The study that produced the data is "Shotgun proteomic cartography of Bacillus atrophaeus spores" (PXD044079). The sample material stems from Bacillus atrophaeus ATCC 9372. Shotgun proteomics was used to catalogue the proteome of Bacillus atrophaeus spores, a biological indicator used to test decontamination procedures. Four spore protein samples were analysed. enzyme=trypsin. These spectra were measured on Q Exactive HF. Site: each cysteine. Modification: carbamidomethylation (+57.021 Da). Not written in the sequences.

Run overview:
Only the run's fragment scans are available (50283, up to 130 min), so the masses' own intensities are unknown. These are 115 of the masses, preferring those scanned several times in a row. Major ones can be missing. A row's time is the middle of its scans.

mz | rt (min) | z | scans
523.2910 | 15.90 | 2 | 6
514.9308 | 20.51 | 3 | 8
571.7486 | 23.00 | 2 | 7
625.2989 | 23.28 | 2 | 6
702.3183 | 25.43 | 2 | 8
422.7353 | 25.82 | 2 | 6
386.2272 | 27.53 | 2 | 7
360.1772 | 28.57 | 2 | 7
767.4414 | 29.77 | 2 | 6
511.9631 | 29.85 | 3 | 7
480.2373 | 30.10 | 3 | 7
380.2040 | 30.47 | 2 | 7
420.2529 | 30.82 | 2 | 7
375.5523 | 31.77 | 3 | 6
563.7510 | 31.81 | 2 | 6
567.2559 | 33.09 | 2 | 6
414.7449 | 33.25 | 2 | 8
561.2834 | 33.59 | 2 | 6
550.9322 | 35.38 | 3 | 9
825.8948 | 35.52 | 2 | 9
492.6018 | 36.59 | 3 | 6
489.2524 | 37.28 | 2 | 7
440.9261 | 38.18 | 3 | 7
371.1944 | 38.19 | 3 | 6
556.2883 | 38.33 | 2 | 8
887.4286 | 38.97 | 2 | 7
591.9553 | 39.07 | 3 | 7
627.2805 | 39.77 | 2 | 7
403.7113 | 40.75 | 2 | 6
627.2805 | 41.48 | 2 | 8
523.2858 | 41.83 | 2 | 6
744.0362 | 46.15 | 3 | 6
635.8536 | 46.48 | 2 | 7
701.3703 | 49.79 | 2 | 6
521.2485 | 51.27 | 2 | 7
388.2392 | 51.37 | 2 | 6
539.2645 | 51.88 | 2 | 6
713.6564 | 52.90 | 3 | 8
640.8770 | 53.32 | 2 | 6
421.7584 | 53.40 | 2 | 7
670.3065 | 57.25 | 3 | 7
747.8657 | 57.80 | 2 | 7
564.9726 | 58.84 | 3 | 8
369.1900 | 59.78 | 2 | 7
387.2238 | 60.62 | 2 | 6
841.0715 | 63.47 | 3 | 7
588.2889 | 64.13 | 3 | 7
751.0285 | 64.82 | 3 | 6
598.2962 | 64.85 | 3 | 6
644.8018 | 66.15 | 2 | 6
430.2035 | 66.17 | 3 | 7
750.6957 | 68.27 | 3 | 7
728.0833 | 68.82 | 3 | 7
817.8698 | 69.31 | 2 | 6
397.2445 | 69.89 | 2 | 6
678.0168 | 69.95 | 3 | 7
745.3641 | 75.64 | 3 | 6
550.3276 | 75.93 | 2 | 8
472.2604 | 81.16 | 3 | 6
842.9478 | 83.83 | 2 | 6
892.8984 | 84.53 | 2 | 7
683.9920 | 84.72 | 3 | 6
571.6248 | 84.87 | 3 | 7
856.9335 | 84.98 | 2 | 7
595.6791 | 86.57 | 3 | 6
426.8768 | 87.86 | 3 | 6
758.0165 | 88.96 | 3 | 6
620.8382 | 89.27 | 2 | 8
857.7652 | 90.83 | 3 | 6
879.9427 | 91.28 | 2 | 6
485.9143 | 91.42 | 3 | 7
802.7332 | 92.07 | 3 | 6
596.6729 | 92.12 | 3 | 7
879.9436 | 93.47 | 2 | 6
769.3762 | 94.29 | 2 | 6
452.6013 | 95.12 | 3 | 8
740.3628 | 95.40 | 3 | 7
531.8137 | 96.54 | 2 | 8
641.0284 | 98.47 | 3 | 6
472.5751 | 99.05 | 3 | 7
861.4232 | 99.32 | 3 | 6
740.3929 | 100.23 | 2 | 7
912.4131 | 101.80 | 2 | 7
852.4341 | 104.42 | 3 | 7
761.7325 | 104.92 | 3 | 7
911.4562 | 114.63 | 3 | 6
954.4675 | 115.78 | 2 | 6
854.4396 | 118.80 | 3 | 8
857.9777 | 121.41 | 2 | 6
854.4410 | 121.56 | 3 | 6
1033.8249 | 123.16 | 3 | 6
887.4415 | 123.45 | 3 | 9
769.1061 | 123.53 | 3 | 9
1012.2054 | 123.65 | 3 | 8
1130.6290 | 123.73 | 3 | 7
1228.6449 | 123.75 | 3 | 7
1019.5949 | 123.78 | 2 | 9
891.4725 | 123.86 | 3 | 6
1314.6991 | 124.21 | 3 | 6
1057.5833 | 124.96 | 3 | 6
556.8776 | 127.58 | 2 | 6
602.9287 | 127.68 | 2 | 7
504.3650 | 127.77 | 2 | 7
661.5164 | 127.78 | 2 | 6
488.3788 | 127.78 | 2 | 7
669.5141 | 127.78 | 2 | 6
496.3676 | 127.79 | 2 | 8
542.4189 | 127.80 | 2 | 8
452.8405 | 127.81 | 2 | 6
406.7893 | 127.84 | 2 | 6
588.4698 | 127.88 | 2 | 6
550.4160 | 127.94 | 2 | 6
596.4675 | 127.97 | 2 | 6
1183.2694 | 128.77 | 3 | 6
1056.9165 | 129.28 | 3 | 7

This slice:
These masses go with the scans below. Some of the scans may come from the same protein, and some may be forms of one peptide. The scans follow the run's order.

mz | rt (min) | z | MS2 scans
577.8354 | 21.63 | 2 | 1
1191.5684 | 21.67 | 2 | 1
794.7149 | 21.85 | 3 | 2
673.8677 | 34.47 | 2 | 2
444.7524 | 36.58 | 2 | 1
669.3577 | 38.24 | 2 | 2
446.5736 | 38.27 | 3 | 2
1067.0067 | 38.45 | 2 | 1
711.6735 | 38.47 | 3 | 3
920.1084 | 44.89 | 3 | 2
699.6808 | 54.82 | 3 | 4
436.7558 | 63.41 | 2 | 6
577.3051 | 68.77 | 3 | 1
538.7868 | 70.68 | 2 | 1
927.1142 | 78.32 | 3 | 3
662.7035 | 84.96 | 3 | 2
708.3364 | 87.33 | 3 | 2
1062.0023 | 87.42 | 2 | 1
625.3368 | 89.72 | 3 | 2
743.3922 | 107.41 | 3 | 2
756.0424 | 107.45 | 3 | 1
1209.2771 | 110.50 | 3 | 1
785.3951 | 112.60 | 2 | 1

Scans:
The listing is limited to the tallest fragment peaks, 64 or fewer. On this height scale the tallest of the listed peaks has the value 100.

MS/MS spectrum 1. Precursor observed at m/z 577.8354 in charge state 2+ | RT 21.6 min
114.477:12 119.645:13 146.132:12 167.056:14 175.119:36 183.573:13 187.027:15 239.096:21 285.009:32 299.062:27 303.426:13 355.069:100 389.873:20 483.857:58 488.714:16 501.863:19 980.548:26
Interpretation: unassigned

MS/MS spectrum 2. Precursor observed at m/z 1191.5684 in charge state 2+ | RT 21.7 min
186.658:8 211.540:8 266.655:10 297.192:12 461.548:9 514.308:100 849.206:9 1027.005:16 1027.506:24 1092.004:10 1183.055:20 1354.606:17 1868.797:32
Interpretation: AEEPAKATGAGQQDQAEADPNKR
Conf.: possible, 60%
Protein: Dihydrolipoamide acetyltransferase component of pyruvate dehydrogenase complex (BATR1942_05070, A0ABM5LW19), if the peptide is right
Ions assigned:
186.658 8 ?
211.540 8 ?
266.655 10 ?
297.192 12 int PAK
461.548 9 ?
514.308 100 y4
849.206 9 ?
1027.005 16 y20++
1027.506 24 y20++ M+1
1092.004 10 ?
1183.055 20 precursor-NH3++
1354.606 17 b14
1868.797 32 b19

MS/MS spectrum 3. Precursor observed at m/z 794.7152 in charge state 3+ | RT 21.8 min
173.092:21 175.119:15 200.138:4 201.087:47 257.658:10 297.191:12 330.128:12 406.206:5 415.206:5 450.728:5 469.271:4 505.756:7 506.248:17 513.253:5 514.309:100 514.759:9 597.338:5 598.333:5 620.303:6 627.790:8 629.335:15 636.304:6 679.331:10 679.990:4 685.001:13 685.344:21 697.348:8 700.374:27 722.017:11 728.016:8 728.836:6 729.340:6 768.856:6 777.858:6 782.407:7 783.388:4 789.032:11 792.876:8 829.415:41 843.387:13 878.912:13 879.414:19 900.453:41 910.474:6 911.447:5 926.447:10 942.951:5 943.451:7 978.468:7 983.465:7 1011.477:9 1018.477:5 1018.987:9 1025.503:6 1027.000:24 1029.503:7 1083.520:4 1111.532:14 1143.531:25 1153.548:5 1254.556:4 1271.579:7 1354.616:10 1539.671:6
Interpretation: AEEPAKATGAGQQDQAEADPNKR
Conf.: confident, 99%
Protein: Dihydrolipoamide acetyltransferase component of pyruvate dehydrogenase complex (BATR1942_05070, A0ABM5LW19)
Ions assigned:
173.092 21 a2
175.119 15 y1
200.138 4 int AK
201.087 47 b2
257.658 10 y4++
297.191 12 int PAK
330.128 12 b3
406.206 5 y7-H2O++
415.206 5 y7++
450.728 5 y8++
469.271 4 ?
505.756 7 y9-H2O++
506.248 17 y9-NH3++
513.253 5 ?
514.309 100 y4
514.759 9 y9++
597.338 5 ?
598.333 5 ?
620.303 6 b13++
627.790 8 y11-NH3++
629.335 15 y5
636.304 6 y11++
679.331 10 b7-H2O
679.990 4 ?
685.001 13 y20+++
685.344 21 ?
697.348 8 b7
700.374 27 y6
722.017 11 ?
728.016 8 y21+++
728.836 6 y13++
729.340 6 y13++ M+1
768.856 6 b16-NH3++
777.858 6 ?
782.407 7 ?
783.388 4 ?
789.032 11 precursor-NH3+++
792.876 8 y15++
829.415 41 y7
843.387 13 y16++
878.912 13 y17++
879.414 19 y17++ M+1
900.453 41 y8
910.474 6 ?
911.447 5 ?
926.447 10 b10
942.951 5 y18++
943.451 7 y18++ M+1
978.468 7 y19++
983.465 7 b11
1011.477 9 y9-NH3
1018.477 5 y20-NH3++
1018.987 9 y20-NH3++ M+1
1025.503 6 ?
1027.000 24 y20++
1029.503 7 ?
1083.520 4 ?
1111.532 14 b12
1143.531 25 y10
1153.548 5 ?
1254.556 4 y11-NH3
1271.579 7 y11
1354.616 10 b14
1539.671 6 ?

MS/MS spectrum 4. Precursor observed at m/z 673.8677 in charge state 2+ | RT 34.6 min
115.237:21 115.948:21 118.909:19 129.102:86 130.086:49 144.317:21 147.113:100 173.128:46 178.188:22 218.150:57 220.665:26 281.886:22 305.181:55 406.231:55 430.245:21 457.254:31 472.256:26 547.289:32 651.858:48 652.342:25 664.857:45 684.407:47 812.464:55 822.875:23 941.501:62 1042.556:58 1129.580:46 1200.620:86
Interpretation: TVDRIVQETSAK
Conf.: confident, 99%
Protein: Phosphoglucomutase (BATR1942_02255, A0ABN3Z9K5)
Ions assigned:
115.237 21 ?
115.948 21 ?
118.909 19 ?
129.102 86 y1-H2O
130.086 49 y1-NH3
144.317 21 ?
147.113 100 y1
173.128 46 a2
178.188 22 ?
218.150 57 y2
220.665 26 ?
281.886 22 ?
305.181 55 y3
406.231 55 y4
430.245 21 ?
457.254 31 ?
472.256 26 b4
547.289 32 ?
651.858 48 ?
652.342 25 ?
664.857 45 precursor-H2O++
684.407 47 b6
812.464 55 b7
822.875 23 ?
941.501 62 b8
1042.556 58 b9
1129.580 46 b10
1200.620 86 b11

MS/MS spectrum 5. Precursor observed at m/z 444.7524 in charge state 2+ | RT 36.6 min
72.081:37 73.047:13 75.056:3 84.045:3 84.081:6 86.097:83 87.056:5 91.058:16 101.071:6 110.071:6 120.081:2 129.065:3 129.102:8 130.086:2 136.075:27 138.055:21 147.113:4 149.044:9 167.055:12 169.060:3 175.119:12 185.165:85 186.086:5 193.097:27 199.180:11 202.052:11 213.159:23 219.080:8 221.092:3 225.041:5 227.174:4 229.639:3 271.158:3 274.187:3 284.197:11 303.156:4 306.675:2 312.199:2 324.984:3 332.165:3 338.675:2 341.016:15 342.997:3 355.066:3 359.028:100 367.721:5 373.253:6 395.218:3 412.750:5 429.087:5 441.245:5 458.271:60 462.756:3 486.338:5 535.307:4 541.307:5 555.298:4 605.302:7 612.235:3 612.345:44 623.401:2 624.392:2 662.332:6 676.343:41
Interpretation: VIAM(ox)PSVR
Conf.: confident, 99%
Protein: Dihydrolipoamide acetyltransferase component of pyruvate dehydrogenase complex (BATR1942_05070, A0ABM5LW19)
Ions assigned:
72.081 37 V immonium
73.047 13 ?
75.056 3 ?
84.045 3 ?
84.081 6 ?
86.097 83 L/I immonium
87.056 5 ?
91.058 16 ?
101.071 6 ?
110.071 6 ?
120.081 2 ?
129.065 3 ?
129.102 8 ?
130.086 2 ?
136.075 27 ?
138.055 21 ?
147.113 4 ?
149.044 9 ?
167.055 12 ?
169.060 3 ?
175.119 12 y1
185.165 85 a2
186.086 5 ?
193.097 27 ?
199.180 11 ?
202.052 11 ?
213.159 23 b2
219.080 8 int AM(ox)
221.092 3 ?
225.041 5 ?
227.174 4 ?
229.639 3 y4++
271.158 3 y5-CH4SO++
274.187 3 y2
284.197 11 b3
303.156 4 y5++
306.675 2 y6-CH4SO++
312.199 2 ?
324.984 3 ?
332.165 3 int IAM(ox)
338.675 2 y6++
341.016 15 ?
342.997 3 ?
355.066 3 ?
359.028 100 ?
367.721 5 ?
373.253 6 ?
395.218 3 y7++
412.750 5 precursor-CH4SO++
429.087 5 ?
441.245 5 y4-NH3
458.271 60 y4
462.756 3 ?
486.338 5 ?
535.307 4 ?
541.307 5 y5-CH4SO
555.298 4 ?
605.302 7 y5
612.235 3 ?
612.345 44 y6-CH4SO
623.401 2 ?
624.392 2 ?
662.332 6 ?
676.343 41 y6

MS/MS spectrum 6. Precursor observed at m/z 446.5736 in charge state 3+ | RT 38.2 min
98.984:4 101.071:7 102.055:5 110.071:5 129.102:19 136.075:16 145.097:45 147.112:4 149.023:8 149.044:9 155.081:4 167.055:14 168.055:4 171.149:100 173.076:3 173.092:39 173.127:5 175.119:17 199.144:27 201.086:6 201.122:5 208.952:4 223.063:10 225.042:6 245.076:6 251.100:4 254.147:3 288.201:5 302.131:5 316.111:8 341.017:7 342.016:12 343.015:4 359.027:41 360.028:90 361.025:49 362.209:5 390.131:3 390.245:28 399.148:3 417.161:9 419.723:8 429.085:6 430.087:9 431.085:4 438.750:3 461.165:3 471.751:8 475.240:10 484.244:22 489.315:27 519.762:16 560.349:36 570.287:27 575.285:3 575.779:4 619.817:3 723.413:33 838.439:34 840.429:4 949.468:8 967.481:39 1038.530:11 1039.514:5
Interpretation: VVTAEDYAVSKR
Conf.: confident, 99%
Protein: Phosphoglucomutase (BATR1942_02255, A0ABN3Z9K5)
Ions assigned:
98.984 4 ?
101.071 7 ?
102.055 5 E immonium
110.071 5 ?
129.102 19 ?
136.075 16 Y immonium
145.097 45 int TA-CO
147.112 4 ?
149.023 8 ?
149.044 9 ?
155.081 4 int TA-H2O
167.055 14 ?
168.055 4 ?
171.149 100 a2
173.076 3 ?
173.092 39 int TA
173.127 5 int VT-CO
175.119 17 y1
199.144 27 b2
201.086 6 int AE
201.122 5 int VT
208.952 4 ?
223.063 10 ?
225.042 6 ?
245.076 6 int ED
251.100 4 ?
254.147 3 ?
288.201 5 ?
302.131 5 ?
316.111 8 int AED
341.017 7 ?
342.016 12 ?
343.015 4 ?
359.027 41 ?
360.028 90 ?
361.025 49 ?
362.209 5 y6++
390.131 3 ?
390.245 28 y3
399.148 3 ?
417.161 9 int TAED
419.723 8 y7++
429.085 6 ?
430.087 9 ?
431.085 4 ?
438.750 3 ?
461.165 3 ?
471.751 8 ?
475.240 10 y8-H2O++
484.244 22 y8++
489.315 27 y4
519.762 16 y9++
560.349 36 y5
570.287 27 y10++
575.285 3 ?
575.779 4 ?
619.817 3 y11++
723.413 33 y6
838.439 34 y7
840.429 4 ?
949.468 8 y8-H2O
967.481 39 y8
1038.530 11 ?
1039.514 5 ?

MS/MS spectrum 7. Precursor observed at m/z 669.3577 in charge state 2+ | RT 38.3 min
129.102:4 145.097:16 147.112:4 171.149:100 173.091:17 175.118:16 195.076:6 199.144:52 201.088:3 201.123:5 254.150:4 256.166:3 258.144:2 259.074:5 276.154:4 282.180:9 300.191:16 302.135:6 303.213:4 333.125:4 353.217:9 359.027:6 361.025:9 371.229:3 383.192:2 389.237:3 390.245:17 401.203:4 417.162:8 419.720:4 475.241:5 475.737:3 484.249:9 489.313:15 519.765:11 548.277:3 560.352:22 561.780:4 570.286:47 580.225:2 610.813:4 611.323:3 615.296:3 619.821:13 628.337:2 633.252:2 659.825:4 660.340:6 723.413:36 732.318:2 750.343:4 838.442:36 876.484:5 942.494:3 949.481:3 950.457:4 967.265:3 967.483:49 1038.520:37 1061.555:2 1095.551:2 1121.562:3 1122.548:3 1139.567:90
Same neutral mass as scan 6, at another charge and at about the same time. The peaks in common include scan 6's y6, y7, y7++, y8, y8++, y9++, y10++ and y11++.
Interpretation: VVTAEDYAVSKR
Conf.: confident, 99%
Protein: Phosphoglucomutase (BATR1942_02255, A0ABN3Z9K5)
Ions assigned:
129.102 4 ?
145.097 16 int TA-CO
147.112 4 ?
171.149 100 a2
173.091 17 int TA
175.118 16 y1
195.076 6 ?
199.144 52 b2
201.088 3 int AE
201.123 5 int VT
254.150 4 ?
256.166 3 ?
258.144 2 int AVS
259.074 5 ?
276.154 4 ?
282.180 9 b3-H2O
300.191 16 b3
302.135 6 int TAE
303.213 4 y2
333.125 4 ?
353.217 9 b4-H2O
359.027 6 ?
361.025 9 ?
371.229 3 b4
383.192 2 ?
389.237 3 ?
390.245 17 y3
401.203 4 int VTAE
417.162 8 int TAED
419.720 4 y7++
475.241 5 y8-H2O++
475.737 3 y8-NH3++
484.249 9 y8++
489.313 15 y4
519.765 11 y9++
548.277 3 ?
560.352 22 y5
561.780 4 ?
570.286 47 y10++
580.225 2 ?
610.813 4 y11-H2O++
611.323 3 ?
615.296 3 b6
619.821 13 y11++
628.337 2 ?
633.252 2 ?
659.825 4 ?
660.340 6 ?
723.413 36 y6
732.318 2 ?
750.343 4 ?
838.442 36 y7
876.484 5 ?
942.494 3 ?
949.481 3 ?
950.457 4 y8-NH3
967.265 3 ?
967.483 49 y8
1038.520 37 y9
1061.555 2 ?
1095.551 2 ?
1121.562 3 y10-H2O
1122.548 3 y10-NH3
1139.567 90 y10

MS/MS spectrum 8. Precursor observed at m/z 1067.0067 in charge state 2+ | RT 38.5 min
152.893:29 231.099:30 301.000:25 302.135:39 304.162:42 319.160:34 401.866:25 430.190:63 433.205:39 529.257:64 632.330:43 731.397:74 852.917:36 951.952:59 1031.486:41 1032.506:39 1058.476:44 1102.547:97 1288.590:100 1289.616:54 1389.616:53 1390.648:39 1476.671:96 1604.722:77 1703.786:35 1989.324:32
Interpretation: TEAQVQSTGEAGQDVAKEER
Conf.: confident, 99%
Protein: Dihydrolipoamide acetyltransferase component of pyruvate dehydrogenase complex (BATR1942_05070, A0ABM5LW19)
Ions assigned:
152.893 29 ?
231.099 30 b2
301.000 25 ?
302.135 39 b3
304.162 42 y2
319.160 34 ?
401.866 25 ?
430.190 63 b4
433.205 39 y3
529.257 64 b5
632.330 43 y5
731.397 74 y6
852.917 36 ?
951.952 59 y18++
1031.486 41 y9
1032.506 39 ?
1058.476 44 precursor-NH3++
1102.547 97 y10
1288.590 100 y12
1289.616 54 ?
1389.616 53 ?
1390.648 39 ?
1476.671 96 y14
1604.722 77 y15
1703.786 35 y16
1989.324 32 ?

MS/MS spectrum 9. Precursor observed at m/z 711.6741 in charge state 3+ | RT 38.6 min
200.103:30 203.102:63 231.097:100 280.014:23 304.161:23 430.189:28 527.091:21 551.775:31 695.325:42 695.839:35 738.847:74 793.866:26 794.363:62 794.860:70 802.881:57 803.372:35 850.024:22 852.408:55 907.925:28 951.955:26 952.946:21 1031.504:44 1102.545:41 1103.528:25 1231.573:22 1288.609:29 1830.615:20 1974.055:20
The same neutral mass as scan 8, at another charge and at about the same time. The peaks in common include that scan's b2, b4, y2, y9, y10, y12 and y18++.
Interpretation: TEAQVQSTGEAGQDVAKEER
Conf.: confident, 99%
Protein: Dihydrolipoamide acetyltransferase component of pyruvate dehydrogenase complex (BATR1942_05070, A0ABM5LW19)
Ions assigned:
200.103 30 int AQ
203.102 63 a2
231.097 100 b2
280.014 23 ?
304.161 23 y2
430.189 28 b4
527.091 21 ?
551.775 31 y10++
695.325 42 y13++
695.839 35 ?
738.847 74 y14++
793.866 26 y15-H2O++
794.363 62 y15-NH3++
794.860 70 y15-NH3++ M+1
802.881 57 y15++
803.372 35 ?
850.024 22 ?
852.408 55 y16++
907.925 28 y17-NH3++
951.955 26 y18++
952.946 21 ?
1031.504 44 y9
1102.545 41 y10
1103.528 25 ?
1231.573 22 y11
1288.609 29 y12
1830.615 20 ?
1974.055 20 ?

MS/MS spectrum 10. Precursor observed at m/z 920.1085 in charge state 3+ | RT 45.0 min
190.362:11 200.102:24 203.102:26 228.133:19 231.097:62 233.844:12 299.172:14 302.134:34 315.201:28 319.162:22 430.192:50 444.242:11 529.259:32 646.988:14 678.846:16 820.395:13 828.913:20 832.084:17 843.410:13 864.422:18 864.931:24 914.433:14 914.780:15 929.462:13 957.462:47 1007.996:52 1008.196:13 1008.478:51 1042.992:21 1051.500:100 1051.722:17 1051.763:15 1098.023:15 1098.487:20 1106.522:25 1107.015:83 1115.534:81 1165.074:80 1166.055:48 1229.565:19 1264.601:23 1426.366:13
Against scan 9, this peptide measures about 625.30 Da heavier. Recurring here: scan 9's b2 and b4. Moved by the same mass, divided by the ion's charge: that scan's y2 to 929.462 (y8 here), y10++ to 864.422 (y16++ here), y13++ to 1007.996 (y19++ here), y14++ to 1051.500 (y20++ here), y15++ to 1115.534 (y21++ here).
Interpretation: TEAQVQSTGEAGQDVAKEERAEEPAK
Conf.: confident, 99%
Protein: Dihydrolipoamide acetyltransferase component of pyruvate dehydrogenase complex (BATR1942_05070, A0ABM5LW19)
Ions assigned:
190.362 11 ?
200.102 24 int AQ
203.102 26 a2
228.133 19 int QV
231.097 62 b2
233.844 12 ?
299.172 14 int AQV
302.134 34 b3
315.201 28 y3
319.162 22 ?
430.192 50 b4
444.242 11 y4
529.259 32 b5
646.988 14 ?
678.846 16 y12++
820.395 13 y15-NH3++
828.913 20 y15++
832.084 17 ?
843.410 13 y24+++
864.422 18 y16++
864.931 24 ?
914.433 14 precursor-NH3+++
914.780 15 ?
929.462 13 y8
957.462 47 y18++
1007.996 52 y19++
1008.196 13 ?
1008.478 51 ?
1042.992 21 y20-NH3++
1051.500 100 y20++
1051.722 17 ?
1051.763 15 ?
1098.023 15 ?
1098.487 20 ?
1106.522 25 y21-H2O++
1107.015 83 y21-NH3++
1115.534 81 y21++
1165.074 80 y22++
1166.055 48 ?
1229.565 19 ?
1264.601 23 y24++
1426.366 13 ?

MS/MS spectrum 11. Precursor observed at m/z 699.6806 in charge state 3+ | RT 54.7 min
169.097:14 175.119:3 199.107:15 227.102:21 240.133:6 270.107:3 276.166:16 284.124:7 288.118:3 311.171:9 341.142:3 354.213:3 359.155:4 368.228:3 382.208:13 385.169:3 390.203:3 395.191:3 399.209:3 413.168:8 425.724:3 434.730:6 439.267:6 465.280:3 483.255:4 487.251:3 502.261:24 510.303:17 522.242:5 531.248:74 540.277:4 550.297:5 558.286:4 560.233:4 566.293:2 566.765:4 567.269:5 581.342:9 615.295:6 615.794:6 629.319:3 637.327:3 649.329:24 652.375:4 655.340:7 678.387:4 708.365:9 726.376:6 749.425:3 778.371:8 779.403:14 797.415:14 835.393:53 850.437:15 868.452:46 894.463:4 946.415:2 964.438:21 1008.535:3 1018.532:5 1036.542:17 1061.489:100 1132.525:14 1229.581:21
Interpretation: ESAAKPAAAAPAPEGEFPETR
Conf.: confident, 99%
Protein: Dihydrolipoamide acetyltransferase component of pyruvate dehydrogenase complex (BATR1942_05070, A0ABM5LW19)
Ions assigned:
169.097 14 int PA
175.119 3 y1
199.107 15 int PE-CO
227.102 21 int PE
240.133 6 int PAA
270.107 3 b3-H2O
276.166 16 y2
284.124 7 int PEG
288.118 3 b3
311.171 9 int PAAA
341.142 3 b4-H2O
354.213 3 ?
359.155 4 b4
368.228 3 int AAKP
382.208 13 int PAAAA
385.169 3 ?
390.203 3 b9-H2O++
395.191 3 int PAPE
399.209 3 b9++
413.168 8 int PEGE
425.724 3 b10-H2O++
434.730 6 b10++
439.267 6 ?
465.280 3 ?
483.255 4 b11++
487.251 3 b5
502.261 24 y4
510.303 17 ?
522.242 5 y9-H2O++
531.248 74 y9++
540.277 4 ?
550.297 5 ?
558.286 4 ?
560.233 4 int PEGEF
566.293 2 b6-H2O
566.765 4 y10++
567.269 5 y10++ M+1
581.342 9 ?
615.295 6 y11++
615.794 6 y11++ M+1
629.319 3 ?
637.327 3 b7-H2O
649.329 24 y5
652.375 4 ?
655.340 7 b7
678.387 4 ?
708.365 9 b8-H2O
726.376 6 b8
749.425 3 ?
778.371 8 y6
779.403 14 b9-H2O
797.415 14 b9
835.393 53 y7
850.437 15 b10-H2O
868.452 46 b10
894.463 4 ?
946.415 2 ?
964.438 21 y8
1008.535 3 ?
1018.532 5 b12-H2O
1036.542 17 b12
1061.489 100 y9
1132.525 14 y10
1229.581 21 y11

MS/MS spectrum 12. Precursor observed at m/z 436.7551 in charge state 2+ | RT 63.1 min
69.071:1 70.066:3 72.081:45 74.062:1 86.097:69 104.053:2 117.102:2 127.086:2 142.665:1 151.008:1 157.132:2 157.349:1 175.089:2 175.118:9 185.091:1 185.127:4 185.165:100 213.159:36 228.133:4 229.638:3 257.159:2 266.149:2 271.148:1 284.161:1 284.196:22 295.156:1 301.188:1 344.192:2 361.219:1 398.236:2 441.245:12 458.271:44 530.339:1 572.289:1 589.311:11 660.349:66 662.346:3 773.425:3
Relative to scan 5, this peptide measures about 15.99 Da lighter. Recurring here: that scan's b2, b3, y1, y4 and y4++. Shifted by that mass, divided by the ion's charge: scan 5's y5 to 589.311, y5++ to 295.156, y6 to 660.349.
Interpretation: VIAMPSVR
Conf.: confident, 99%
Protein: Dihydrolipoamide acetyltransferase component of pyruvate dehydrogenase complex (BATR1942_05070, A0ABM5LW19)
Ions assigned:
69.071 1 ?
70.066 3 P immonium
72.081 45 V immonium
74.062 1 ?
86.097 69 L/I immonium
104.053 2 M immonium
117.102 2 ?
127.086 2 ?
142.665 1 ?
151.008 1 ?
157.132 2 int IA-CO
157.349 1 ?
175.089 2 ?
175.118 9 y1
185.091 1 int PS
185.127 4 int IA
185.165 100 a2
213.159 36 b2
228.133 4 ?
229.638 3 y4++
257.159 2 y2-NH3
266.149 2 int PSV-H2O
271.148 1 ?
284.161 1 int PSV
284.196 22 b3
295.156 1 y5++
301.188 1 ?
344.192 2 y3-NH3
361.219 1 y3
398.236 2 ?
441.245 12 y4-NH3
458.271 44 y4
530.339 1 ?
572.289 1 y5-NH3
589.311 11 y5
660.349 66 y6
662.346 3 ?
773.425 3 y7

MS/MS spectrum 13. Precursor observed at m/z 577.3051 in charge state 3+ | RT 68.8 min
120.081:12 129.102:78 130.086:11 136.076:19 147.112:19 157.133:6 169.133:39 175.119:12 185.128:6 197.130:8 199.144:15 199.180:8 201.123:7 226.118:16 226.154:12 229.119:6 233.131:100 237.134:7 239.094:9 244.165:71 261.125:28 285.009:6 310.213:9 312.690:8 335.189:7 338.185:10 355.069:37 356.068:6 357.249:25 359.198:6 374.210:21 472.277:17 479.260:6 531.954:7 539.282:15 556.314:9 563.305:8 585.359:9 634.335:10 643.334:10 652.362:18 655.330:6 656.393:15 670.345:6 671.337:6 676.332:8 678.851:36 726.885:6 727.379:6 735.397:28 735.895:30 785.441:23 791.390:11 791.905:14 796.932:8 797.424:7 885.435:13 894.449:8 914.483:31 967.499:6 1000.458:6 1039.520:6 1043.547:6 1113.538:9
Interpretation: M(ox)ILAENKEEAIDLPK
Conf.: confident, 99%
Protein: Phosphoglucomutase (BATR1942_02255, A0ABN3Z9K5)
Ions assigned:
120.081 12 ?
129.102 78 y1-H2O
130.086 11 y1-NH3
136.076 19 ?
147.112 19 y1
157.133 6 int LA-CO
169.133 39 ?
175.119 12 ?
185.128 6 int LA
197.130 8 b2-CH4SO
199.144 15 ?
199.180 8 ?
201.123 7 int ID-CO
226.118 16 ?
226.154 12 y2-H2O
229.119 6 int ID
233.131 100 a2
237.134 7 ?
239.094 9 ?
244.165 71 y2
261.125 28 b2
285.009 6 ?
310.213 9 b3-CH4SO
312.690 8 ?
335.189 7 ?
338.185 10 ?
355.069 37 ?
356.068 6 ?
357.249 25 y3
359.198 6 ?
374.210 21 b3
472.277 17 y4
479.260 6 ?
531.954 7 ?
539.282 15 ?
556.314 9 ?
563.305 8 ?
585.359 9 y5
634.335 10 y11-H2O++
643.334 10 y11++
652.362 18 ?
655.330 6 ?
656.393 15 y6
670.345 6 y12-NH3++
671.337 6 ?
676.332 8 ?
678.851 36 y12++
726.885 6 y13-NH3++
727.379 6 y13-NH3++ M+1
735.397 28 y13++
735.895 30 y13++ M+1
785.441 23 y7
791.390 11 ?
791.905 14 ?
796.932 8 ?
797.424 7 ?
885.435 13 ?
894.449 8 ?
914.483 31 y8
967.499 6 ?
1000.458 6 ?
1039.520 6 ?
1043.547 6 ?
1113.538 9 ?

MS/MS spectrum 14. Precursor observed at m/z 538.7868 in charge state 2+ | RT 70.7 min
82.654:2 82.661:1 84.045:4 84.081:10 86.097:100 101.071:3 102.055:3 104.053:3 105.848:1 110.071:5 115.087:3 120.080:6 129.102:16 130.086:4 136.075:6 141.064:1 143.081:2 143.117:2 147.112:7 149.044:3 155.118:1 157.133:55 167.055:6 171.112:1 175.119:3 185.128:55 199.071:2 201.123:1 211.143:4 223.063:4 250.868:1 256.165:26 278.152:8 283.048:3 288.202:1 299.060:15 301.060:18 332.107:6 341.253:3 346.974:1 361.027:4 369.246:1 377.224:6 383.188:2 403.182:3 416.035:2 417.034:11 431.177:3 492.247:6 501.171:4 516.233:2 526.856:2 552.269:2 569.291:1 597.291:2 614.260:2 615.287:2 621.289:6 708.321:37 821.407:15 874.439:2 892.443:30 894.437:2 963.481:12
Interpretation: LAALSEDVMK
Conf.: confident, 99%
Protein: Phosphoglucomutase (BATR1942_02255, A0ABN3Z9K5)
Ions assigned:
82.654 2 ?
82.661 1 ?
84.045 4 E-H2O immonium
84.081 10 K-NH3 immonium
86.097 100 L/I immonium
101.071 3 ?
102.055 3 E immonium
104.053 3 M immonium
105.848 1 ?
110.071 5 ?
115.087 3 int AA-CO
120.080 6 ?
129.102 16 y1-H2O
130.086 4 y1-NH3
136.075 6 ?
141.064 1 ?
143.081 2 int AA
143.117 2 ?
147.112 7 y1
149.044 3 ?
155.118 1 ?
157.133 55 a2
167.055 6 ?
171.112 1 ?
175.119 3 ?
185.128 55 b2
199.071 2 ?
201.123 1 int LS
211.143 4 ?
223.063 4 ?
250.868 1 ?
256.165 26 b3
278.152 8 y2
283.048 3 ?
288.202 1 ?
299.060 15 ?
301.060 18 ?
332.107 6 int SED
341.253 3 a4
346.974 1 ?
361.027 4 ?
369.246 1 b4
377.224 6 y3
383.188 2 ?
403.182 3 ?
416.035 2 ?
417.034 11 ?
431.177 3 int SEDV
492.247 6 y4
501.171 4 ?
516.233 2 ?
526.856 2 ?
552.269 2 ?
569.291 1 ?
597.291 2 ?
614.260 2 ?
615.287 2 ?
621.289 6 y5
708.321 37 y6
821.407 15 y7
874.439 2 y8-H2O
892.443 30 y8
894.437 2 ?
963.481 12 y9

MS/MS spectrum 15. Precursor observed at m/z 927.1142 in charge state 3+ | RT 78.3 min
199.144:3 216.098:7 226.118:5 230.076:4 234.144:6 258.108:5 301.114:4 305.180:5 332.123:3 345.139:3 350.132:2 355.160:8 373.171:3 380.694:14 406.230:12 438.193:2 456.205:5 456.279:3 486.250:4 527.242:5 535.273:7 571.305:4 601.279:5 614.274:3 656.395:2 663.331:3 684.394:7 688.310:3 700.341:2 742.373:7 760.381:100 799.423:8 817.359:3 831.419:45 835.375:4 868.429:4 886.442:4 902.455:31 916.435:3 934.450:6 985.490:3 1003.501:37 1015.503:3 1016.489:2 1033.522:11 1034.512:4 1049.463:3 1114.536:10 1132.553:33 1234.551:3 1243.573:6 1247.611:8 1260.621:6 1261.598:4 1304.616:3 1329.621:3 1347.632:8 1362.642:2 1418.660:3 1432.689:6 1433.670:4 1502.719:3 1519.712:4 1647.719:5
Interpretation: VVKEDIDSFVN(deam)GGASQETAAPQETASK
Conf.: confident, 98%
Protein: Dihydrolipoamide acetyltransferase component of pyruvate dehydrogenase complex (BATR1942_05070, A0ABM5LW19)
Ions assigned:
199.144 3 b2
216.098 7 int SQ
226.118 5 int PQ
230.076 4 int N(deam)GG
234.144 6 y2
258.108 5 int QE
301.114 4 int N(deam)GGA
305.180 5 y3
332.123 3 int DSF-H2O
345.139 3 int SQE
350.132 2 int DSF
355.160 8 int PQE
373.171 3 int KED
380.694 14 y7++
406.230 12 y4
438.193 2 ?
456.205 5 int PQET
456.279 3 b4
486.250 4 ?
527.242 5 int PQETA
535.273 7 y5
571.305 4 b5
601.279 5 ?
614.274 3 int PQETAS
656.395 2 a6
663.331 3 y6
684.394 7 b6
688.310 3 ?
700.341 2 ?
742.373 7 y7-H2O
760.381 100 y7
799.423 8 b7
817.359 3 ?
831.419 45 y8
835.375 4 ?
868.429 4 b8-H2O
886.442 4 b8
902.455 31 y9
916.435 3 ?
934.450 6 ?
985.490 3 y10-H2O
1003.501 37 y10
1015.503 3 b9-H2O
1016.489 2 b9-NH3
1033.522 11 b9
1034.512 4 ?
1049.463 3 ?
1114.536 10 y11-H2O
1132.553 33 y11
1234.551 3 ?
1243.573 6 y12-NH3
1247.611 8 b11
1260.621 6 y12
1261.598 4 ?
1304.616 3 b12
1329.621 3 y13-H2O
1347.632 8 y13
1362.642 2 ?
1418.660 3 y14
1432.689 6 b14
1433.670 4 ?
1502.719 3 b15-NH3
1519.712 4 b15
1647.719 5 y17

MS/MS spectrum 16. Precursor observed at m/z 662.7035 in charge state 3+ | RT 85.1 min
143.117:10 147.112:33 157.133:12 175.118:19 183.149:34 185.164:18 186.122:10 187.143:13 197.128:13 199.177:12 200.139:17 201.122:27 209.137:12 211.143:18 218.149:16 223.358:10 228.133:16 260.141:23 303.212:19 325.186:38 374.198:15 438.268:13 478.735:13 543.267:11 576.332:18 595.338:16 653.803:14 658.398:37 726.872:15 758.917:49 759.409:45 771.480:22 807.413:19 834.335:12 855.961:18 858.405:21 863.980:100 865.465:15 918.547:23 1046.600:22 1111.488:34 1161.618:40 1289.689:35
Interpretation: MKPINIQDQFLNQIRK
Conf.: confident, 99%
Protein: RNA-binding protein Hfq (hfq, A0ABM5LWJ5)
Ions assigned:
143.117 10 ?
147.112 33 y1
157.133 12 ?
175.118 19 ?
183.149 34 int PI-CO
185.164 18 ?
186.122 10 ?
187.143 13 ?
197.128 13 ?
199.177 12 ?
200.139 17 y3-NH3++
201.122 27 ?
209.137 12 ?
211.143 18 int PI
218.149 16 ?
223.358 10 ?
228.133 16 int IN
260.141 23 b2
303.212 19 y2
325.186 38 int PIN
374.198 15 ?
438.268 13 int PINI
478.735 13 ?
543.267 11 ?
576.332 18 ?
595.338 16 ?
653.803 14 ?
658.398 37 y5
726.872 15 ?
758.917 49 y12++
759.409 45 ?
771.480 22 y6
807.413 19 ?
834.335 12 ?
855.961 18 ?
858.405 21 ?
863.980 100 y14++
865.465 15 ?
918.547 23 y7
1046.600 22 y8
1111.488 34 ?
1161.618 40 ?
1289.689 35 y10

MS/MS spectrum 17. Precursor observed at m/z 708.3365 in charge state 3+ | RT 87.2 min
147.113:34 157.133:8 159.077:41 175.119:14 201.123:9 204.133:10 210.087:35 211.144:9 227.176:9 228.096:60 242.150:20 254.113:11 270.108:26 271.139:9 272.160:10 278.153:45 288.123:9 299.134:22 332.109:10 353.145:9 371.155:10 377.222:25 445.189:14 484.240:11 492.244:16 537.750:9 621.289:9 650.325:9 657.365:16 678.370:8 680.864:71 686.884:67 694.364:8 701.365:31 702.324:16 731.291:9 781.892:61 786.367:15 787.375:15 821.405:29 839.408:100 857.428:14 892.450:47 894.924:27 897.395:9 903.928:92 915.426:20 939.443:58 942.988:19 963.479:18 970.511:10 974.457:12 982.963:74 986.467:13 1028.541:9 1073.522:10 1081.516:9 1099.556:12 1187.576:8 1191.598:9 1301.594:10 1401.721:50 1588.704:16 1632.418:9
Compared with scan 14, the neutral mass is about 1046.43 Da heavier. The peaks in common include that scan's y1, y2, y3, y4, y5, y7, y8 and y9.
Interpretation: GTSAEDSDQRLAALSEDVMK
Conf.: confident, 99%
Protein: Phosphoglucomutase (BATR1942_02255, A0ABN3Z9K5)
Ions assigned:
147.113 34 y1
157.133 8 ?
159.077 41 b2
175.119 14 ?
201.123 9 int LS
204.133 10 ?
210.087 35 ?
211.144 9 ?
227.176 9 ?
228.096 60 b3-H2O
242.150 20 ?
254.113 11 ?
270.108 26 ?
271.139 9 ?
272.160 10 int ALS
278.153 45 y2
288.123 9 ?
299.134 22 b4-H2O
332.109 10 int EDS
353.145 9 ?
371.155 10 ?
377.222 25 y3
445.189 14 int LSED
484.240 11 ?
492.244 16 y4
537.750 9 ?
621.289 9 y5
650.325 9 ?
657.365 16 ?
678.370 8 ?
680.864 71 y12++
686.884 67 ?
694.364 8 ?
701.365 31 ?
702.324 16 precursor-H2O+++
731.291 9 ?
781.892 61 y14++
786.367 15 ?
787.375 15 ?
821.405 29 y7
839.408 100 y15++
857.428 14 ?
892.450 47 y8
894.924 27 y16-H2O++
897.395 9 ?
903.928 92 y16++
915.426 20 ?
939.443 58 y17++
942.988 19 ?
963.479 18 y9
970.511 10 ?
974.457 12 y18-NH3++
982.963 74 y18++
986.467 13 ?
1028.541 9 ?
1073.522 10 ?
1081.516 9 ?
1099.556 12 ?
1187.576 8 ?
1191.598 9 ?
1301.594 10 ?
1401.721 50 ?
1588.704 16 ?
1632.418 9 ?

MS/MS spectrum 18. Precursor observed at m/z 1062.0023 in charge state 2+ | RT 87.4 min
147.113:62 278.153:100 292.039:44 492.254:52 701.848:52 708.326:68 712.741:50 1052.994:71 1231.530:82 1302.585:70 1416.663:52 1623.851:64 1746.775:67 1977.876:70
The same neutral mass as scan 17, at another charge and at about the same time. The peaks in common include that scan's y1, y2 and y4.
Interpretation: GTSAEDSDQRLAALSEDVMK
Conf.: probable, 90%
Protein: Phosphoglucomutase (BATR1942_02255, A0ABN3Z9K5)
Ions assigned:
147.113 62 y1
278.153 100 y2
292.039 44 ?
492.254 52 y4
701.848 52 ?
708.326 68 y6
712.741 50 ?
1052.994 71 precursor-H2O++
1231.530 82 ?
1302.585 70 b13
1416.663 52 ?
1623.851 64 ?
1746.775 67 b17
1977.876 70 ?

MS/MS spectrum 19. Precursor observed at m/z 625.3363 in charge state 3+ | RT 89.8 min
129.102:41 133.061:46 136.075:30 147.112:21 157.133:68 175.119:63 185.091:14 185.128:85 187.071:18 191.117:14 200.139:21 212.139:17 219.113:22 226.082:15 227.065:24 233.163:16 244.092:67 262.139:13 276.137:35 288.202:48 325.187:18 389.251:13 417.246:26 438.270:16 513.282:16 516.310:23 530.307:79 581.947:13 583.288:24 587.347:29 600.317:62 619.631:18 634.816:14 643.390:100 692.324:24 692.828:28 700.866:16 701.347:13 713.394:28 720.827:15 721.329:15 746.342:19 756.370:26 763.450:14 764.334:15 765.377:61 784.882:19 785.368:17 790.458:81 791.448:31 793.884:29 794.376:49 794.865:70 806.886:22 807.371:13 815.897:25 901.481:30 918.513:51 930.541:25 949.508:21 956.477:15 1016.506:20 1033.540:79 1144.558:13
Interpretation: M(ox)KPINIQDQFLNQIR
Conf.: confident, 99%
Protein: RNA-binding protein Hfq (hfq, A0ABM5LWJ5)
Ions assigned:
129.102 41 ?
133.061 46 ?
136.075 30 ?
147.112 21 ?
157.133 68 ?
175.119 63 y1
185.091 14 ?
185.128 85 ?
187.071 18 ?
191.117 14 ?
200.139 21 ?
212.139 17 b2-CH4SO
219.113 22 ?
226.082 15 ?
227.065 24 ?
233.163 16 ?
244.092 67 ?
262.139 13 ?
276.137 35 b2
288.202 48 y2
325.187 18 int PIN
389.251 13 ?
417.246 26 ?
438.270 16 int PINI
513.282 16 y4-NH3
516.310 23 ?
530.307 79 y4
581.947 13 ?
583.288 24 b5-NH3
587.347 29 ?
600.317 62 b5
619.631 18 ?
634.816 14 ?
643.390 100 y5
692.324 24 ?
692.828 28 ?
700.866 16 ?
701.347 13 ?
713.394 28 b6
720.827 15 ?
721.329 15 ?
746.342 19 ?
756.370 26 ?
763.450 14 ?
764.334 15 ?
765.377 61 ?
784.882 19 ?
785.368 17 ?
790.458 81 y6
791.448 31 ?
793.884 29 ?
794.376 49 ?
794.865 70 ?
806.886 22 ?
807.371 13 ?
815.897 25 ?
901.481 30 y7-NH3
918.513 51 y7
930.541 25 ?
949.508 21 ?
956.477 15 b8
1016.506 20 y8-NH3
1033.540 79 y8
1144.558 13 ?

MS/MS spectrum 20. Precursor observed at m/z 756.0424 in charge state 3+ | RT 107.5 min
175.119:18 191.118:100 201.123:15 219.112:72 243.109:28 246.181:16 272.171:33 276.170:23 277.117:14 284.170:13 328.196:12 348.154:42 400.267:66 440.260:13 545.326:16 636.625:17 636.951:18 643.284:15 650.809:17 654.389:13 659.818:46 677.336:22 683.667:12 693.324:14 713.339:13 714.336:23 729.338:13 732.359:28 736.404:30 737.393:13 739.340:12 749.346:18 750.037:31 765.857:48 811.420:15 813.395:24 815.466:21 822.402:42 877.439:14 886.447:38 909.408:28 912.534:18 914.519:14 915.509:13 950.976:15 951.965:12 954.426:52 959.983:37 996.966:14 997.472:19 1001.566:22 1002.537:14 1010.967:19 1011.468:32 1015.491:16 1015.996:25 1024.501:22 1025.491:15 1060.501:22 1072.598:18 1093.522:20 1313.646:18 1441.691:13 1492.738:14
Interpretation: AFEFKLPDIGEGIHEGEIVK plus a calcium ion in place of two protons (+37.947 Da), site not determined
Conf.: probable, 90%
Protein: Dihydrolipoamide acetyltransferase component of pyruvate dehydrogenase complex (BATR1942_05070, A0ABM5LW19)
Ions assigned:
175.119 18 ?
191.118 100 a2
201.123 15 ?
219.112 72 b2
243.109 28 ?
246.181 16 y2
272.171 33 ?
276.170 23 int FK
277.117 14 int FE
284.170 13 ?
328.196 12 ?
348.154 42 b3
400.267 66 ?
440.260 13 ?
545.326 16 y5
636.625 17 ?
636.951 18 ?
643.284 15 ?
650.809 17 y12-H2O++
654.389 13 ?
659.818 46 y12++
677.336 22 ?
683.667 12 ?
693.324 14 ?
713.339 13 ?
714.336 23 ?
729.338 13 ?
732.359 28 y19+++
736.404 30 b6
737.393 13 ?
739.340 12 ?
749.346 18 ?
750.037 31 precursor-H2O+++
765.857 48 y14++
811.420 15 ?
813.395 24 y15-H2O++
815.466 21 ?
822.402 42 y15++
877.439 14 y16-H2O++
886.447 38 y16++
909.408 28 ?
912.534 18 ?
914.519 14 ?
915.509 13 ?
950.976 15 y17-H2O++
951.965 12 ?
954.426 52 b17++
959.983 37 y17++
996.966 14 ?
997.472 19 ?
1001.566 22 ?
1002.537 14 ?
1010.967 19 b18++
1011.468 32 b18++ M+1
1015.491 16 y18-H2O++
1015.996 25 y18-NH3++
1024.501 22 y18++
1025.491 15 ?
1060.501 22 b19++
1072.598 18 ?
1093.522 20 ?
1313.646 18 ?
1441.691 13 ?
1492.738 14 ?

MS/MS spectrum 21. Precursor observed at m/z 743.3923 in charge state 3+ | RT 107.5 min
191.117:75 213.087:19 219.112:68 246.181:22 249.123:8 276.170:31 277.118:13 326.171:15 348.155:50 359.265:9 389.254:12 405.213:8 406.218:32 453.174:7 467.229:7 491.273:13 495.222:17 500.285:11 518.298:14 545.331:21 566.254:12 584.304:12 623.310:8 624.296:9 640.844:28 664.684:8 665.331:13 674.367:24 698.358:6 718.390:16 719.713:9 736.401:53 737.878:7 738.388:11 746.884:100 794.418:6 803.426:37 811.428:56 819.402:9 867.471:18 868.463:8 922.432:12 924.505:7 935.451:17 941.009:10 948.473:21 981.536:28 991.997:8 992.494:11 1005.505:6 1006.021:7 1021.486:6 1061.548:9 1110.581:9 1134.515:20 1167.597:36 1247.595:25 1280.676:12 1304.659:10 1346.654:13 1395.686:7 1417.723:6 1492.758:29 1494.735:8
Relative to scan 20, the neutral mass is about 37.95 Da lighter. The peaks in common include that scan's b2, b3, b6, y2 and y5. Moved by the same mass, divided by the ion's charge: that scan's b17++ to 935.451, b18++ to 991.997, y12++ to 640.844, y14++ to 746.884, y15++ to 803.426.
Interpretation: AFEFKLPDIGEGIHEGEIVK
Conf.: confident, 99%
Protein: Dihydrolipoamide acetyltransferase component of pyruvate dehydrogenase complex (BATR1942_05070, A0ABM5LW19)
Ions assigned:
191.117 75 a2
213.087 19 int PD
219.112 68 b2
246.181 22 y2
249.123 8 int FE-CO
276.170 31 int FK
277.118 13 int FE
326.171 15 int LPD
348.155 50 b3
359.265 9 y3
389.254 12 int FKL
405.213 8 int EFK
406.218 32 y7++
453.174 7 int HEGE
467.229 7 a4
491.273 13 y9++
495.222 17 b4
500.285 11 ?
518.298 14 int EFKL
545.331 21 y5
566.254 12 ?
584.304 12 y11++
623.310 8 b5
624.296 9 ?
640.844 28 y12++
664.684 8 ?
665.331 13 ?
674.367 24 y6
698.358 6 y13++
718.390 16 b6-H2O
719.713 9 y19+++
736.401 53 b6
737.878 7 y14-H2O++
738.388 11 ?
746.884 100 y14++
794.418 6 ?
803.426 37 y15++
811.428 56 y7
819.402 9 ?
867.471 18 y16++
868.463 8 ?
922.432 12 ?
924.505 7 y8
935.451 17 b17++
941.009 10 y17++
948.473 21 b8
981.536 28 y9
991.997 8 b18++
992.494 11 b18++ M+1
1005.505 6 ?
1006.021 7 ?
1021.486 6 ?
1061.548 9 ?
1110.581 9 y10
1134.515 20 ?
1167.597 36 y11
1247.595 25 ?
1280.676 12 y12
1304.659 10 b12
1346.654 13 ?
1395.686 7 ?
1417.723 6 b13
1492.758 29 y14
1494.735 8 ?

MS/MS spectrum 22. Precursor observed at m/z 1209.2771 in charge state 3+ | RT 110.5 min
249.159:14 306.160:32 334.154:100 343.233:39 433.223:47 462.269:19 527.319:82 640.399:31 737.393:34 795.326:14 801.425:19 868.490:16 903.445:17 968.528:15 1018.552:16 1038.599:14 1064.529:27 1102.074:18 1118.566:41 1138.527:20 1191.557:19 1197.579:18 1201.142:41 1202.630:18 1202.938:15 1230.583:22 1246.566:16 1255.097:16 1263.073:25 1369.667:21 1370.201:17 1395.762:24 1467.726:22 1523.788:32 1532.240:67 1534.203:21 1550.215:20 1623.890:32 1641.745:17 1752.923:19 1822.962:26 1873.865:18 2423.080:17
Interpretation: WFVKPNDEVDEDDVLAEVQNDKAVVEIPSPVK picked at isotope +2
Conf.: probable, 85%
Protein: Dihydrolipoamide acetyltransferase component of pyruvate dehydrogenase complex (BATR1942_05070, A0ABM5LW19)
Ions assigned:
249.159 14 ?
306.160 32 a2
334.154 100 b2
343.233 39 y3
433.223 47 b3
462.269 19 ?
527.319 82 y5
640.399 31 y6
737.393 34 ?
795.326 14 b13++
801.425 19 ?
868.490 16 y8
903.445 17 ?
968.528 15 y18++
1018.552 16 ?
1038.599 14 y10
1064.529 27 y29+++
1102.074 18 ?
1118.566 41 ?
1138.527 20 ?
1191.557 19 ?
1197.579 18 ?
1201.142 41 ?
1202.630 18 ?
1202.938 15 precursor-NH3+++
1230.583 22 b10
1246.566 16 ?
1255.097 16 ?
1263.073 25 ?
1369.667 21 b24-H2O++
1370.201 17 ?
1395.762 24 y13
1467.726 22 ?
1523.788 32 ?
1532.240 67 y28++
1534.203 21 ?
1550.215 20 ?
1623.890 32 ?
1641.745 17 ?
1752.923 19 ?
1822.962 26 y17
1873.865 18 ?
2423.080 17 ?

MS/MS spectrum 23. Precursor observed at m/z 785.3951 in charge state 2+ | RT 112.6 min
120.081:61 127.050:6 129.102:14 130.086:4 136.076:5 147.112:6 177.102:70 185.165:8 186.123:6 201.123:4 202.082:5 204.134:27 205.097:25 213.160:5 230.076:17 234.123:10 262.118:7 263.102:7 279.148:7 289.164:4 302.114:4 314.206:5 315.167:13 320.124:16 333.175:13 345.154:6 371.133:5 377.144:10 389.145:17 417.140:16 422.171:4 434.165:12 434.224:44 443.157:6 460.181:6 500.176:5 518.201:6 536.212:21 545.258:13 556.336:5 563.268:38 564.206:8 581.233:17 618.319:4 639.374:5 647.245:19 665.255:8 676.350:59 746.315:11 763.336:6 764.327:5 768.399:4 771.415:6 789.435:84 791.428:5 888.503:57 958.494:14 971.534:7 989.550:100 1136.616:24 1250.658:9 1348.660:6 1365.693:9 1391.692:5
Interpretation: GFDNFTVLLETEGK
Conf.: confident, 99%
Protein: RNA-binding protein Hfq (hfq, A0ABM5LWJ5)
Ions assigned:
120.081 61 F immonium
127.050 6 ?
129.102 14 y1-H2O
130.086 4 y1-NH3
136.076 5 ?
147.112 6 y1
177.102 70 a2
185.165 8 int VL-CO
186.123 6 y2-H2O
201.123 4 int TV
202.082 5 int DN-CO
204.134 27 y2
205.097 25 b2
213.160 5 int VL
230.076 17 int DN
234.123 10 int NF-CO
262.118 7 int NF
263.102 7 int FD
279.148 7 ?
289.164 4 ?
302.114 4 b3-H2O
314.206 5 int TVL
315.167 13 y3-H2O
320.124 16 b3
333.175 13 y3
345.154 6 ?
371.133 5 ?
377.144 10 int FDN
389.145 17 ?
417.140 16 b4-NH3
422.171 4 ?
434.165 12 b4
434.224 44 y4
443.157 6 ?
460.181 6 ?
500.176 5 ?
518.201 6 ?
536.212 21 ?
545.258 13 y5-H2O
556.336 5 ?
563.268 38 y5
564.206 8 b5-NH3
581.233 17 b5
618.319 4 ?
639.374 5 ?
647.245 19 ?
665.255 8 b6-NH3
676.350 59 y6
746.315 11 ?
763.336 6 b7-H2O
764.327 5 b7-NH3
768.399 4 ?
771.415 6 ?
789.435 84 y7
791.428 5 ?
888.503 57 y8
958.494 14 ?
971.534 7 y9-H2O
989.550 100 y9
1136.616 24 y10
1250.658 9 y11
1348.660 6 ?
1365.693 9 y12
1391.692 5 ?

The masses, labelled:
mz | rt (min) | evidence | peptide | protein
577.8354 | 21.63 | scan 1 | no label | -
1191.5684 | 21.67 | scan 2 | AEEPAKATGAGQQDQAEADPNKR (uncertain) | Dihydrolipoamide acetyltransferase component of pyruvate dehydrogenase complex (A0ABM5LW19), if the peptide is right
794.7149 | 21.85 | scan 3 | AEEPAKATGAGQQDQAEADPNKR | Dihydrolipoamide acetyltransferase component of pyruvate dehydrogenase complex (A0ABM5LW19)
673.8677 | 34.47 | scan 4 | TVDRIVQETSAK | Phosphoglucomutase (A0ABN3Z9K5)
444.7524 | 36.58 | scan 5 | VIAM(ox)PSVR | Dihydrolipoamide acetyltransferase component of pyruvate dehydrogenase complex (A0ABM5LW19)
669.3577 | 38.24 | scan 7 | VVTAEDYAVSKR | Phosphoglucomutase (A0ABN3Z9K5)
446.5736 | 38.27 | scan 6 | VVTAEDYAVSKR | Phosphoglucomutase (A0ABN3Z9K5)
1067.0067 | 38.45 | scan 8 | TEAQVQSTGEAGQDVAKEER | Dihydrolipoamide acetyltransferase component of pyruvate dehydrogenase complex (A0ABM5LW19)
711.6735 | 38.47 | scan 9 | TEAQVQSTGEAGQDVAKEER | Dihydrolipoamide acetyltransferase component of pyruvate dehydrogenase complex (A0ABM5LW19)
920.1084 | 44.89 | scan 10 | TEAQVQSTGEAGQDVAKEERAEEPAK | Dihydrolipoamide acetyltransferase component of pyruvate dehydrogenase complex (A0ABM5LW19)
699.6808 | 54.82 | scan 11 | ESAAKPAAAAPAPEGEFPETR | Dihydrolipoamide acetyltransferase component of pyruvate dehydrogenase complex (A0ABM5LW19)
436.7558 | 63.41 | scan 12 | VIAMPSVR | Dihydrolipoamide acetyltransferase component of pyruvate dehydrogenase complex (A0ABM5LW19)
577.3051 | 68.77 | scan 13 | M(ox)ILAENKEEAIDLPK | Phosphoglucomutase (A0ABN3Z9K5)
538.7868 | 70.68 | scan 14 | LAALSEDVMK | Phosphoglucomutase (A0ABN3Z9K5)
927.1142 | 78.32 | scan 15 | VVKEDIDSFVN(deam)GGASQETAAPQETASK | Dihydrolipoamide acetyltransferase component of pyruvate dehydrogenase complex (A0ABM5LW19)
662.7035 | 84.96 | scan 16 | MKPINIQDQFLNQIRK | hfq
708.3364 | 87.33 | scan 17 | GTSAEDSDQRLAALSEDVMK | Phosphoglucomutase (A0ABN3Z9K5)
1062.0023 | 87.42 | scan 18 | GTSAEDSDQRLAALSEDVMK | Phosphoglucomutase (A0ABN3Z9K5)
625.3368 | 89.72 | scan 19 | M(ox)KPINIQDQFLNQIR | hfq
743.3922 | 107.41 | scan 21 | AFEFKLPDIGEGIHEGEIVK | Dihydrolipoamide acetyltransferase component of pyruvate dehydrogenase complex (A0ABM5LW19)
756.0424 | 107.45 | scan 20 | AFEFKLPDIGEGIHEGEIVK + a calcium ion in place of two protons (+37.947 Da) (site open) | Dihydrolipoamide acetyltransferase component of pyruvate dehydrogenase complex (A0ABM5LW19)
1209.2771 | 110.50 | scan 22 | WFVKPNDEVDEDDVLAEVQNDKAVVEIPSPVK picked at isotope +2 | Dihydrolipoamide acetyltransferase component of pyruvate dehydrogenase complex (A0ABM5LW19)
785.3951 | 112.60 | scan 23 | GFDNFTVLLETEGK | hfq

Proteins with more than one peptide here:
- Scans 3, 5, 8, 9, 10, 11, 12, 15, 20, 21 and 22: 8 peptides of Dihydrolipoamide acetyltransferase component of pyruvate dehydrogenase complex (BATR1942_05070, A0ABM5LW19). These scans cover residues 2-53, 97-147 and 169-216 of its 444 residues. Scan 2 may belong here too.
- Scans 4, 6, 7, 13, 14, 17 and 18: 5 peptides of Phosphoglucomutase (BATR1942_02255, A0ABN3Z9K5). These scans cover residues 492-518 and 551-582 of its 582 residues.
- Scans 16, 19 and 23: 3 peptides of RNA-binding protein Hfq (hfq, A0ABM5LWJ5). These scans cover residues 1-16 and 37-50 of its 73 residues.